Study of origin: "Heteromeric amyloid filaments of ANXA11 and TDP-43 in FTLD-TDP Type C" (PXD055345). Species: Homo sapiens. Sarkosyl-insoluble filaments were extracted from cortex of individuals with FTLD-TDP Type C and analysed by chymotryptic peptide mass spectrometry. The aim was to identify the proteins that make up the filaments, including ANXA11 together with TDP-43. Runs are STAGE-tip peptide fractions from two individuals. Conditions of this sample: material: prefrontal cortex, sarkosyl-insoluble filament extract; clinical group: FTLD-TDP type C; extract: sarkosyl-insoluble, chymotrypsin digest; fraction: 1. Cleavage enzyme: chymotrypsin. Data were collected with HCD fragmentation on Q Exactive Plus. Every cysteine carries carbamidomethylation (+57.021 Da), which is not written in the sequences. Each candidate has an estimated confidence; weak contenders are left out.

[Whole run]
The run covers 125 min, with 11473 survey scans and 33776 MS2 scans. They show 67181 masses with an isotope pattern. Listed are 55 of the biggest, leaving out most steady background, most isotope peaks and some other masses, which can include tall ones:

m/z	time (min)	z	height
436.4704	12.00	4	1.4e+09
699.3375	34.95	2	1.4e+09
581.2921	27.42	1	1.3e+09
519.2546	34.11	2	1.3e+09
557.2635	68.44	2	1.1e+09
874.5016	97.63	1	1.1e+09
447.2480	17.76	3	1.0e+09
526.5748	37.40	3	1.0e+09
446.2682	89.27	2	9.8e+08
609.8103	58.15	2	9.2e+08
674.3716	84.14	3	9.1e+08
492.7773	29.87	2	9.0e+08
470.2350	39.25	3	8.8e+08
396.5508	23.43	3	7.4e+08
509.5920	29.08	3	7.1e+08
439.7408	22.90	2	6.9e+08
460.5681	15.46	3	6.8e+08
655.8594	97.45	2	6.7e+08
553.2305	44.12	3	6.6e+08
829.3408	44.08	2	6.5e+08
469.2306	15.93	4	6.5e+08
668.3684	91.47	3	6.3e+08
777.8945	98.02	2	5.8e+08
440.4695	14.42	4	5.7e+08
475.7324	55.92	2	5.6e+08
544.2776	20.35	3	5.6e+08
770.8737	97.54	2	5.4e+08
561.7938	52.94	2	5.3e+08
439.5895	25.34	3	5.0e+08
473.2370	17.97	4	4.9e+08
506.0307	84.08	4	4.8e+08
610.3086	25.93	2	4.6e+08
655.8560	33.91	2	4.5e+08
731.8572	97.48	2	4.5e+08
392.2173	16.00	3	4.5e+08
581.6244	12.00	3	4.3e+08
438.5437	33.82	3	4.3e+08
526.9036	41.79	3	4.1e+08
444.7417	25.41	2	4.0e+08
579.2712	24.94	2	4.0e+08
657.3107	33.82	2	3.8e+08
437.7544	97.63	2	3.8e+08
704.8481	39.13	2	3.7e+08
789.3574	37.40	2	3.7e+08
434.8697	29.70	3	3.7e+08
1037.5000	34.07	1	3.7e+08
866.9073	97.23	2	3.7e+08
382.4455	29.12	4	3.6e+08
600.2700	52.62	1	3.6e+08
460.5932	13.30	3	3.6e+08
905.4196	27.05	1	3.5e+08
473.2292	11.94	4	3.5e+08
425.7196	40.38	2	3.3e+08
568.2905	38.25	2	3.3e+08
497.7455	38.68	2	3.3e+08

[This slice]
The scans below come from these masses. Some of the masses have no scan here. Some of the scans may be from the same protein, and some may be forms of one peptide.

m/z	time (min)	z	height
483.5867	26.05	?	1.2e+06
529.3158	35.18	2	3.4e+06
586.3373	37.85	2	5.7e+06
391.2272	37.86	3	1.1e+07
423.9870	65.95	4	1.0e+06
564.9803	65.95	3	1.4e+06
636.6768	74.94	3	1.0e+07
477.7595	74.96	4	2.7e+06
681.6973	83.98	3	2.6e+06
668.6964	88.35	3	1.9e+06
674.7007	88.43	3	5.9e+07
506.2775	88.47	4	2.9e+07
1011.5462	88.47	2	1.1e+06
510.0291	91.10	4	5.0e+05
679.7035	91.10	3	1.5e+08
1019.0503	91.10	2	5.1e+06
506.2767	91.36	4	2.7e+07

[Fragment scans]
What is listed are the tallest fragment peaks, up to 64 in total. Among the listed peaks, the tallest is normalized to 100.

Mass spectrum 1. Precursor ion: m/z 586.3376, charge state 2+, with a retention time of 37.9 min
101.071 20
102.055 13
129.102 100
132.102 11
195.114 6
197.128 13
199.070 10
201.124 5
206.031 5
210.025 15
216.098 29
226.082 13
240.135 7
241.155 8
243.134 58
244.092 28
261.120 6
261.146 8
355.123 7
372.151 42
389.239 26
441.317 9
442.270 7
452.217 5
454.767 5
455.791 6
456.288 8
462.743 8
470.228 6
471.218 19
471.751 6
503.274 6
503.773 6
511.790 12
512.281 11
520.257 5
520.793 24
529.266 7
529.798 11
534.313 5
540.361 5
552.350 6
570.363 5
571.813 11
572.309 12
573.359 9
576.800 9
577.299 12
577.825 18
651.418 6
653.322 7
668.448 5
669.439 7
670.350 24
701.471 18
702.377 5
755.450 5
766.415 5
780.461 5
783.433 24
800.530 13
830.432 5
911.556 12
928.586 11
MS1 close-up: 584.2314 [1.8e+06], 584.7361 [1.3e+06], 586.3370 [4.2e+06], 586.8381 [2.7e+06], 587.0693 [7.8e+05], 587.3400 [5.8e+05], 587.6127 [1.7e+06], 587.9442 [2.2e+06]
Rank 1: NEQVKAIKEL - 99%
Matched peaks: y1 at 132.102; y2 at 261.146; y3 at 389.239; y5 at 573.359; y7 at 800.530; y8 at 928.586; b2 at 244.092; b3 at 372.151; b4 at 471.218; b6 at 670.350; b7 at 783.433; b9 2+ at 520.793; y2-H2O at 243.134; y8-NH3 at 911.556; y8-H2O 2+ at 455.791; b2-H2O at 226.082; b3-NH3 at 355.123; b6-NH3 at 653.322; b7-NH3 at 766.415; b9-NH3 2+ at 512.281; a2 at 216.098; p-NH3 2+ at 577.825; internal KAIK at 441.317; immonium Q at 101.071; immonium E at 102.055

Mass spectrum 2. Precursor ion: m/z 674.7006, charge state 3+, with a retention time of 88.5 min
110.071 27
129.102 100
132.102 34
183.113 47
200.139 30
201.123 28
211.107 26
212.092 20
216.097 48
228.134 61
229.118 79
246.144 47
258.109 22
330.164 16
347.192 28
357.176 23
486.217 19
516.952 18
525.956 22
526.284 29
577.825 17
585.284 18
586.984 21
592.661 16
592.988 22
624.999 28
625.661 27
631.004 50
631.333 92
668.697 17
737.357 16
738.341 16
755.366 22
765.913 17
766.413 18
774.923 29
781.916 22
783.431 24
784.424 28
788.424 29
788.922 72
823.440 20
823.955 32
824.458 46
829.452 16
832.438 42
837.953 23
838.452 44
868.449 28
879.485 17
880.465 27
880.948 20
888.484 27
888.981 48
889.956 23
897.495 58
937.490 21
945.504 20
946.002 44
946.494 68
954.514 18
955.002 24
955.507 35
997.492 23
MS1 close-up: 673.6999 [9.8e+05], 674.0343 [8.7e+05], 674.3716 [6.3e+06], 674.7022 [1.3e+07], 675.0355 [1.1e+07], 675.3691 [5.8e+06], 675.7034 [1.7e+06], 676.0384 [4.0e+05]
Rank 1: LNEQ(deam)VKAIKELGDHVTNL - 95%
Matched peaks: y1 at 132.102; y2 at 246.144; y3 at 347.192; y7 at 755.366; y8 at 868.449; y9 at 997.492; y17 2+ at 955.002; b2 at 228.134; b3 at 357.176; b4 at 486.217; b5 at 585.284; b7 at 784.424; b8 at 897.495; b10 2+ at 577.825; b14 2+ at 788.922; b15 2+ at 838.452; b16 2+ at 888.981; b17 2+ at 946.002; y2-NH3 at 229.118; y3-NH3 at 330.164; y7-H2O at 737.357; y7-NH3 at 738.341; y15-H2O 2+ at 824.458; y17-NH3 2+ at 946.494; b2-NH3 at 211.107; b7-H2O at 766.413; b8-H2O at 879.485; b15-H2O 2+ at 829.452; b17-NH3 2+ at 937.490; a2 at 200.139; p-H2O 3+ at 668.697; internal VT-H2O at 183.113; internal VT at 201.123; internal TN at 216.097; immonium H at 110.071; y17 2+ isotope at 955.507

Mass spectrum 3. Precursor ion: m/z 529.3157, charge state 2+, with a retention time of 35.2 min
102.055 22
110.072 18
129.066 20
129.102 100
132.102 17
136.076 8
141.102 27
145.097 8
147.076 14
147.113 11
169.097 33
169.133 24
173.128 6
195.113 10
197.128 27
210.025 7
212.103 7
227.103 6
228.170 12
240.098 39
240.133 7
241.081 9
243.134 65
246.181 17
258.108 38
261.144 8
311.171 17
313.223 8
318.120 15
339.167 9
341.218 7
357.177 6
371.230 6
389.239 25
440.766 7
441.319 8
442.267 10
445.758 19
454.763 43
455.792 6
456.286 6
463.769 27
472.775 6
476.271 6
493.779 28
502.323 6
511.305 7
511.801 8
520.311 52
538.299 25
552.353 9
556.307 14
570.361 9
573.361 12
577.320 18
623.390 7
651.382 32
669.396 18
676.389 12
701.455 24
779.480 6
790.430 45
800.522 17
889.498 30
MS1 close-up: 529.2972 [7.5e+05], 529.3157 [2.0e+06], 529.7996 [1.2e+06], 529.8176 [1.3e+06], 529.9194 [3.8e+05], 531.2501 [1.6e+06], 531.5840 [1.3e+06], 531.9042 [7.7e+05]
Compared with scan 1, this peptide measures about 114.04 Da lighter. Shared peaks include that scan's y1, y2, y3, y5 and y7. Shifted by that mass, divided by the ion's charge: scan 1's b3 to 258.108 (b2 here), b4 to 357.177 (b3 here), b6 to 556.307 (b5 here), b7 to 669.396 (b6 here), b9 2+ to 463.769 (b8 2+ here).
Rank 1: EQVKAIKEL - 99%
Matched peaks: y1 at 132.102; y2 at 261.144; y3 at 389.239; y4 at 502.323; y5 at 573.361; y6 at 701.455; y7 at 800.522; b2 at 258.108; b3 at 357.177; b5 at 556.307; b6 at 669.396; b8 2+ at 463.769; y2-H2O at 243.134; y3-H2O at 371.230; y8-H2O 2+ at 455.792; y8-NH3 2+ at 456.286; b2-H2O at 240.098; b2-NH3 at 241.081; b3-H2O at 339.167; b5-H2O at 538.299; b6-H2O at 651.382; b7-H2O at 779.480; b8-H2O 2+ at 454.763; a1 at 102.055; p-H2O 2+ at 520.311; internal VK at 228.170; internal KAI at 313.223; internal KAIK at 441.319; internal AIKE at 442.267

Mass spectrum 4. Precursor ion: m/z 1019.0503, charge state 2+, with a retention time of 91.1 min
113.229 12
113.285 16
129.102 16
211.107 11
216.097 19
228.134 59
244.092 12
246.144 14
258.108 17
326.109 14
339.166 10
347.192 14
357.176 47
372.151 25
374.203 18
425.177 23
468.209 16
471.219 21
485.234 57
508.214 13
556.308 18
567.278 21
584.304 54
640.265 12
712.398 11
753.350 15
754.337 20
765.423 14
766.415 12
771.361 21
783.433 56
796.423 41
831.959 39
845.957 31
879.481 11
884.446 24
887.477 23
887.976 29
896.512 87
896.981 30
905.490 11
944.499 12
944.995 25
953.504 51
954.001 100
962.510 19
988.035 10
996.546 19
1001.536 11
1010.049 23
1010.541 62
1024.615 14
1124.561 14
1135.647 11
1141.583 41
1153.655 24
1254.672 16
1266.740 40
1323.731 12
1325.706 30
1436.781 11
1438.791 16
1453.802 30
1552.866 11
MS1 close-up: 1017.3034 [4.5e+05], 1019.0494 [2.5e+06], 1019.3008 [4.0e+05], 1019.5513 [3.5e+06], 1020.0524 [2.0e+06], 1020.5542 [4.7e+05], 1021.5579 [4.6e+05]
Relative to scan 2, the neutral mass is about 15.01 Da heavier. Recurring here: that scan's b2, b3, y2 and y3. Shifted by that mass, divided by the ion's charge: scan 2's b14 2+ to 796.423, b15 2+ to 845.957, b17 2+ to 953.504, y17 2+ to 962.510.
Rank 1: LNEQVKAIKELGDH(ox)VTNL - 90%
Matched peaks: y2 at 246.144; y3 at 347.192; y7 at 771.361; y8 at 884.446; y10 at 1141.583; y11 at 1254.672; y12 at 1325.706; y13 at 1453.802; y14 at 1552.866; y16 2+ at 905.490; y17 2+ at 962.510; b2 at 228.134; b3 at 357.176; b4 at 485.234; b5 at 584.304; b6 at 712.398; b7 at 783.433; b8 at 896.512; b9 at 1024.615; b10 at 1153.655; b11 at 1266.740; b13 at 1438.791; b14 2+ at 796.423; b15 2+ at 845.957; b17 2+ at 953.504; y7-H2O at 753.350; y7-NH3 at 754.337; y10-NH3 at 1124.561; y13-NH3 at 1436.781; y15-H2O 2+ at 831.959; y16-NH3 2+ at 896.981; y17-NH3 2+ at 954.001; b2-NH3 at 211.107; b3-H2O at 339.166; b4-NH3 at 468.209; b5-NH3 at 567.278; b7-H2O at 765.423; b7-NH3 at 766.415; b10-H2O at 1135.647; b16-H2O 2+ at 887.477; b16-NH3 2+ at 887.976; b17-H2O 2+ at 944.499; b17-NH3 2+ at 944.995; a5 at 556.308; p-H2O 2+ at 1010.049; p-NH3 2+ at 1010.541; internal TN at 216.097; internal NE at 244.092; internal EQ at 258.108; internal GDH(ox) at 326.109; internal NEQ at 372.151; internal GDH(ox)V at 425.177; internal NEQV at 471.219

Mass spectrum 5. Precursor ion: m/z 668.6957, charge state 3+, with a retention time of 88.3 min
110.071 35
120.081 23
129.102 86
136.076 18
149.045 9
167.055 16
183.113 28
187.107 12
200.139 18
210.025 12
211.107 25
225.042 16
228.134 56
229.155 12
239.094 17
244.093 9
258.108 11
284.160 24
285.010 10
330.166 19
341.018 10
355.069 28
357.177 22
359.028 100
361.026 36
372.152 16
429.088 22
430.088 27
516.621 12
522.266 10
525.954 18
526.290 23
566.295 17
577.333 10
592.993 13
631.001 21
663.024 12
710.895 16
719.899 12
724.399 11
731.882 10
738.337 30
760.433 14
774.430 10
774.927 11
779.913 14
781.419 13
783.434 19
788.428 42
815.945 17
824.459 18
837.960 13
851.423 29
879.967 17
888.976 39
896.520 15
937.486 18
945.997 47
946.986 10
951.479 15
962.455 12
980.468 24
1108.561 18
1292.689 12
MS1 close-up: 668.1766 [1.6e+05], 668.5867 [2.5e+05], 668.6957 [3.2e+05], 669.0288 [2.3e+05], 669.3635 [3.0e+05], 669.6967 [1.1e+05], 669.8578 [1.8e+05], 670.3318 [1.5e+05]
Rank 1: LNEQVKAIKELGDHVTN(-nh3)L - 45%
Matched peaks: y3 at 330.166; y5 at 566.295; y7 at 738.337; y8 at 851.423; y9 at 980.468; y10 at 1108.561; y12 at 1292.689; y13 2+ at 710.895; y14 2+ at 760.433; y15 2+ at 824.459; y16 2+ at 888.976; y17 2+ at 945.997; y17 3+ at 631.001; b2 at 228.134; b3 at 357.177; b7 at 783.434; b8 at 896.520; b10 2+ at 577.333; b13 2+ at 719.899; b14 2+ at 788.428; b15 2+ at 837.960; y9-H2O at 962.455; y15-NH3 2+ at 815.945; y17-NH3 2+ at 937.486; b2-NH3 at 211.107; b14-NH3 2+ at 779.913; b16-NH3 2+ at 879.967; a2 at 200.139; p-NH3 3+ at 663.024; internal NE at 244.093; internal EQ at 258.108; internal NEQ at 372.152; immonium H at 110.071

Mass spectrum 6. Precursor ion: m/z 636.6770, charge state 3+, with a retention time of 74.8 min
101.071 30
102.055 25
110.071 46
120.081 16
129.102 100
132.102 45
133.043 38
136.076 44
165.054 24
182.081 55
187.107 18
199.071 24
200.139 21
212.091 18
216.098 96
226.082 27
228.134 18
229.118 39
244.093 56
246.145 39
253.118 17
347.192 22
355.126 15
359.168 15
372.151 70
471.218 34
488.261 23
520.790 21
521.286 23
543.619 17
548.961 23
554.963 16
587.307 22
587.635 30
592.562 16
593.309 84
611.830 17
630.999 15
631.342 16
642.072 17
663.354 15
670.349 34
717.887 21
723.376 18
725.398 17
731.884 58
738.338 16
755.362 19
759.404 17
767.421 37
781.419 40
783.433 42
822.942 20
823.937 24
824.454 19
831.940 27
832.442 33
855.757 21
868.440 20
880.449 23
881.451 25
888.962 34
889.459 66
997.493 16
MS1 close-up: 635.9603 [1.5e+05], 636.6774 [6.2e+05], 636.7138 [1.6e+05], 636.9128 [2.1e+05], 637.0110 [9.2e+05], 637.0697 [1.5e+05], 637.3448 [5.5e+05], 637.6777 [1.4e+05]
Relative to scan 1, the neutral mass is about 736.35 Da heavier. Shared peaks include scan 1's b2, b3, b4, b6, b7, b9 2+ and y1. Shifted by that mass: that scan's y2 to 997.493 (y9 here).
Rank 1: NEQVKAIKELGDHVTNL - 99%
Matched peaks: y1 at 132.102; y2 at 246.145; y3 at 347.192; y7 at 755.362; y8 at 868.440; y9 at 997.493; b2 at 244.093; b3 at 372.151; b4 at 471.218; b6 at 670.349; b7 at 783.433; b9 2+ at 520.790; b12 2+ at 663.354; b13 2+ at 731.884; b14 2+ at 781.419; b15 2+ at 831.940; b16 2+ at 888.962; y2-H2O at 228.134; y2-NH3 at 229.118; y7-NH3 at 738.338; y15-NH3 2+ at 824.454; b2-H2O at 226.082; b3-NH3 at 355.126; b13-NH3 2+ at 723.376; b15-H2O 2+ at 822.942; b16-NH3 2+ at 880.449; a2 at 216.098; p-NH3 3+ at 630.999; internal KA at 200.139; immonium Q at 101.071; immonium E at 102.055; immonium H at 110.071; b15 2+ isotope at 832.442; b16 2+ isotope at 889.459

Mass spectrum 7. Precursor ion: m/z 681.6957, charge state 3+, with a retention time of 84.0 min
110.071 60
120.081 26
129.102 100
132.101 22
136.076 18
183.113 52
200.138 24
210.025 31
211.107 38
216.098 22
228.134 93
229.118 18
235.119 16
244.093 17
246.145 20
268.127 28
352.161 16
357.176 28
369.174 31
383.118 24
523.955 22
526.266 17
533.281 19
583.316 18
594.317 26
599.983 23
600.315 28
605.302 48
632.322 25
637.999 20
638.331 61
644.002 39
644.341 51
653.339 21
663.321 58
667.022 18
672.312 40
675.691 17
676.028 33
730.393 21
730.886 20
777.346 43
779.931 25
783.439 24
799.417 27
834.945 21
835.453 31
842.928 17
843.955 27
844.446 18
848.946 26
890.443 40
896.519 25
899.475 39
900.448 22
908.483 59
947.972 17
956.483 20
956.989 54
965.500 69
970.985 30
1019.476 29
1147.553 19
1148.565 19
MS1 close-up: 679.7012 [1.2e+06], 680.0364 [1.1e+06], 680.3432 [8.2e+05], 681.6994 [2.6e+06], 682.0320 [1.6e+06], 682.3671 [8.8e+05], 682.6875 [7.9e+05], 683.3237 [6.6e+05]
Compared with scan 4, this peptide measures about 5.98 Da heavier. Shared peaks include that scan's b2, b3, b7, b8 and y2. Moved by the same mass, divided by the ion's charge: scan 4's b14 2+ to 799.417, b15 2+ to 848.946, b17 2+ to 956.483, y7 to 777.346, y8 to 890.443.
Rank 1: LNEQVKAIKELGDHVTNL, carrying a sodium ion in place of a proton (+21.982 Da) at an undetermined site - 90%
Matched peaks: y1 at 132.101; y2 at 246.145; y5 at 583.316; y7 at 777.346; y8 at 890.443; y9 at 1019.476; y10 at 1147.553; y13 2+ at 730.393; y14 2+ at 779.931; y15 2+ at 843.955; y16 2+ at 908.483; y17 2+ at 965.500; y17 3+ at 644.002; b2 at 228.134; b3 at 357.176; b7 at 783.439; b8 at 896.519; b13 2+ at 730.886; b14 2+ at 799.417; b15 2+ at 848.946; b16 2+ at 899.475; b17 2+ at 956.483; y2-NH3 at 229.118; y15-H2O 2+ at 834.945; y15-NH3 2+ at 835.453; y17-NH3 2+ at 956.989; b2-NH3 at 211.107; b17-NH3 2+ at 947.972; a2 at 200.138; p-H2O 3+ at 675.691; p-NH3 3+ at 676.028; internal TN at 216.098; internal NE at 244.093; immonium H at 110.071; y17 3+ isotope at 644.341; y10 isotope at 1148.565

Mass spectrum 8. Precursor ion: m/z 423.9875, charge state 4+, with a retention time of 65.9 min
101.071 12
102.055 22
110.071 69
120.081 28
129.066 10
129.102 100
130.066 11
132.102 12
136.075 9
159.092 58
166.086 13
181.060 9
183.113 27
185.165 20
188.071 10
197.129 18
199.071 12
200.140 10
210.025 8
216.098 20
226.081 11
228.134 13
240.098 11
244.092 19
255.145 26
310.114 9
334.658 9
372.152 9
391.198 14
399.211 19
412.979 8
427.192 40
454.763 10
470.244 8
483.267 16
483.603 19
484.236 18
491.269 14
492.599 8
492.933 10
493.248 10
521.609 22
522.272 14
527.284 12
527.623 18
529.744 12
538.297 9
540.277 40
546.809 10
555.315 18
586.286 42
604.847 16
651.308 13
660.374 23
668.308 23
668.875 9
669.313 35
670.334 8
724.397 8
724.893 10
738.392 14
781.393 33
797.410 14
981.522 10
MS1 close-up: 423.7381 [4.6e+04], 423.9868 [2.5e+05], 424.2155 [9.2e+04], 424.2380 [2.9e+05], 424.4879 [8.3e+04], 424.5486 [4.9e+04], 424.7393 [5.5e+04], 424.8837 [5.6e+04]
Compared with scan 4, the neutral mass is about 344.17 Da lighter. Shared peaks include scan 4's b2. Shifted by that mass: that scan's y7 to 427.192 (y4 here), y8 to 540.277 (y5 here), y10 to 797.410 (y7 here), y12 to 981.522 (y9 here).
Rank 1: LNEQVKAIKELGDHV - 99%
Matched peaks: y2 at 255.145; y4 at 427.192; y5 at 540.277; y6 at 669.313; y7 at 797.410; y7 2+ at 399.211; y9 at 981.522; y9 2+ at 491.269; y10 2+ at 555.315; y11 2+ at 604.847; y12 2+ at 668.875; y14 3+ at 527.284; b2 at 228.134; y5-H2O at 522.272; y6-H2O at 651.308; y10-NH3 2+ at 546.809; y12-NH3 2+ at 660.374; y13-H2O 2+ at 724.397; y13-NH3 2+ at 724.893; a2 at 200.140; internal GDH at 310.114; internal NEQ at 372.152; immonium Q at 101.071; immonium E at 102.055; immonium H at 110.071; y14 3+ isotope at 527.623

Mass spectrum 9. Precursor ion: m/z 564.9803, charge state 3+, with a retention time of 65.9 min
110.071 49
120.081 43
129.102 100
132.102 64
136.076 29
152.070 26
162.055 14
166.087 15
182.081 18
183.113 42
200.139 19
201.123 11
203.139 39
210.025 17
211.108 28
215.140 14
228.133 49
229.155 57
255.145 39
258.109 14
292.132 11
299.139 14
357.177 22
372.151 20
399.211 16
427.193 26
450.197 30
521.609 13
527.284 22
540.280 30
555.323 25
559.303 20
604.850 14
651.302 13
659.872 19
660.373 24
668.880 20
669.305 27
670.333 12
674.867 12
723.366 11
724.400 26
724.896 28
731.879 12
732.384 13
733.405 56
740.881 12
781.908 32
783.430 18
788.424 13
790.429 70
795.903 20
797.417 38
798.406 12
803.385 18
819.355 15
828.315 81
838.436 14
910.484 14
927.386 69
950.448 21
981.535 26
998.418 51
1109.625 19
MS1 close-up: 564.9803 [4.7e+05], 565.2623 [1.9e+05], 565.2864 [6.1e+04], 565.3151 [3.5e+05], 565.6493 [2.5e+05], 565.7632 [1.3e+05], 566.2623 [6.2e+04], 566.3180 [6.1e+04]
Same neutral mass as scan 8, at another charge and at about the same time. Recurring here: that scan's y5, y7, y7 2+, y9, y10 2+, y11 2+, y12 2+ and y14 3+.
Rank 1: LNEQVKAIKELGDHV - 99%
Matched peaks: y2 at 255.145; y4 at 427.193; y5 at 540.280; y7 at 797.417; y7 2+ at 399.211; y8 at 910.484; y9 at 981.535; y10 at 1109.625; y10 2+ at 555.323; y11 2+ at 604.850; y12 2+ at 668.880; y13 2+ at 733.405; y14 2+ at 790.429; y14 3+ at 527.284; b2 at 228.133; b3 at 357.177; b7 at 783.430; b14 2+ at 788.424; y6-H2O at 651.302; y12-H2O 2+ at 659.872; y12-NH3 2+ at 660.373; y13-H2O 2+ at 724.400; y13-NH3 2+ at 724.896; y14-NH3 2+ at 781.908; b2-NH3 at 211.108; a2 at 200.139; p-NH3 3+ at 559.303; internal EQ at 258.109; internal NEQ at 372.151; immonium H at 110.071

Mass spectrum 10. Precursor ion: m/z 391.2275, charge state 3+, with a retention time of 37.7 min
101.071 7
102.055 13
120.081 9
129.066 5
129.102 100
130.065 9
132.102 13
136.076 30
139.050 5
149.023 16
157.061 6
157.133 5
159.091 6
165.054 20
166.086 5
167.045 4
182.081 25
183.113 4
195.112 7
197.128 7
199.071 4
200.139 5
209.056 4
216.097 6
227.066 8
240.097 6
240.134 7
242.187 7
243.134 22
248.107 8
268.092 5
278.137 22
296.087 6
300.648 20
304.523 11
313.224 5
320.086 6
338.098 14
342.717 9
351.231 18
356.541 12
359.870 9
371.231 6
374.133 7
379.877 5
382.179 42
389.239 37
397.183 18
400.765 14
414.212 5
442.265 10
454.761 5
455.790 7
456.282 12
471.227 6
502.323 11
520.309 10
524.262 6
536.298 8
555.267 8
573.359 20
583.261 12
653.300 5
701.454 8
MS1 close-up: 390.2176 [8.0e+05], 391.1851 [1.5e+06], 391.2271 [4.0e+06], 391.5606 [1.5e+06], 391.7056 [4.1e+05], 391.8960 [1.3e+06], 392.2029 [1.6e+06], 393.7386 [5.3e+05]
Same neutral mass as scan 1, at another charge and at about the same time. Recurring here: that scan's y1, y3 and y5.
Rank 1: NEQVKAIKEL - 99%
Matched peaks: y1 at 132.102; y3 at 389.239; y4 at 502.323; y5 at 573.359; y6 at 701.454; y6 2+ at 351.231; y7 2+ at 400.765; y2-H2O at 243.134; y3-H2O at 371.231; y6-NH3 2+ at 342.717; y8-H2O 2+ at 455.790; y8-NH3 2+ at 456.282; y9-H2O 2+ at 520.309; b2-NH3 at 227.066; a2 at 216.097; internal KAI at 313.224; internal AIKE at 442.265; immonium Q at 101.071; immonium E at 102.055

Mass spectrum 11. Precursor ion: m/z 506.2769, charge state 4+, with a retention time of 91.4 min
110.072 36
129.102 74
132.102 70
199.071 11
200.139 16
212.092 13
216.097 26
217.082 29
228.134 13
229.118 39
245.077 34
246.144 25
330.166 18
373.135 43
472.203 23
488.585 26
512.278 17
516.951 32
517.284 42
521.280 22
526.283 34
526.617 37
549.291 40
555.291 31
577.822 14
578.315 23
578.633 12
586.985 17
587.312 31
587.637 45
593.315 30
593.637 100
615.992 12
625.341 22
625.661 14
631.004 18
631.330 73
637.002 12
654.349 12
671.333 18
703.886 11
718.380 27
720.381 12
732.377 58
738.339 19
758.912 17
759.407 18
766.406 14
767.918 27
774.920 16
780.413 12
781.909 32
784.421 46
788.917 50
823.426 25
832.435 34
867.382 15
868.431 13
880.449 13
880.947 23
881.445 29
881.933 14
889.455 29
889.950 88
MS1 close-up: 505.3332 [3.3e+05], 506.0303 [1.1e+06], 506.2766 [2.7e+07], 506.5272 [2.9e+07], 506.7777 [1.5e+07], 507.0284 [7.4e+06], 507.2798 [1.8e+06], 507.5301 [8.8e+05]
Same neutral mass as scan 2, in a different charge state, but 3 min later. A modification may sit on another residue here, which would move the fragments between the two sites. The peaks in common include that scan's b7, b10 2+, b14 2+, y1 and y2.
Rank 1: LN(deam)EQVKAIKELGDHVTNL - 80%
Matched peaks: y1 at 132.102; y2 at 246.144; y17 3+ at 637.002; b2 at 229.118; b7 at 784.421; b10 2+ at 577.822; b13 2+ at 720.381; b14 2+ at 788.917; b14 3+ at 526.283; b17 3+ at 631.004; y2-H2O at 228.134; y7-NH3 at 738.339; b2-NH3 at 212.092; b7-H2O at 766.406; b14-NH3 2+ at 780.413; b16-NH3 2+ at 880.449; a3 at 330.166; internal N(deam)EQ at 373.135; internal N(deam)EQV at 472.203; immonium H at 110.072; b14 3+ isotope at 526.617; b16-NH3 2+ isotope at 880.947; b16-NH3 2+ 2nd isotope at 881.445

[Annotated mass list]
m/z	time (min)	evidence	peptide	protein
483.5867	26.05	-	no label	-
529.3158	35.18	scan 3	EQVKAIKEL	FTH1
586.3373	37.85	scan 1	NEQVKAIKEL	FTH1
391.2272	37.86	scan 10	NEQVKAIKEL	FTH1
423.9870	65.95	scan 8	LNEQVKAIKELGDHV	FTH1
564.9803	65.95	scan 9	LNEQVKAIKELGDHV	FTH1
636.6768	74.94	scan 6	NEQVKAIKELGDHVTNL	FTH1
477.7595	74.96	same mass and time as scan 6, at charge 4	NEQVKAIKELGDHVTNL	FTH1
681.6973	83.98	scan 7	LNEQVKAIKELGDHVTNL with a sodium ion in place of a proton (+21.982 Da) (unlocalised)	FTH1
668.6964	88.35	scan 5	LNEQVKAIKELGDHVTN(-nh3)L (only a guess)	FTH1, if the peptide is right
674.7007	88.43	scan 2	LNEQ(deam)VKAIKELGDHVTNL	FTH1
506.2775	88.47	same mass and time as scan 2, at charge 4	LNEQ(deam)VKAIKELGDHVTNL	FTH1
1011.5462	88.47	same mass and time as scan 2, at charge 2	LNEQ(deam)VKAIKELGDHVTNL	FTH1
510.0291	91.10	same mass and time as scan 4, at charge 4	LNEQVKAIKELGDH(ox)VTNL	FTH1
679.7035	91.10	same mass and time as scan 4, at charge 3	LNEQVKAIKELGDH(ox)VTNL	FTH1
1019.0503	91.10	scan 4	LNEQVKAIKELGDH(ox)VTNL	FTH1
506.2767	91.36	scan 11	LN(deam)EQVKAIKELGDHVTNL (uncertain)	FTH1, if the peptide is right

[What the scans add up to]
- Scans 1, 2, 3, 4, 6, 7, 8, 9 and 10: 5 peptides of Ferritin heavy chain (FTH1, P02794). These scans cover residues 139-156 of its 183 residues. Scans 5 and 11 may belong here too.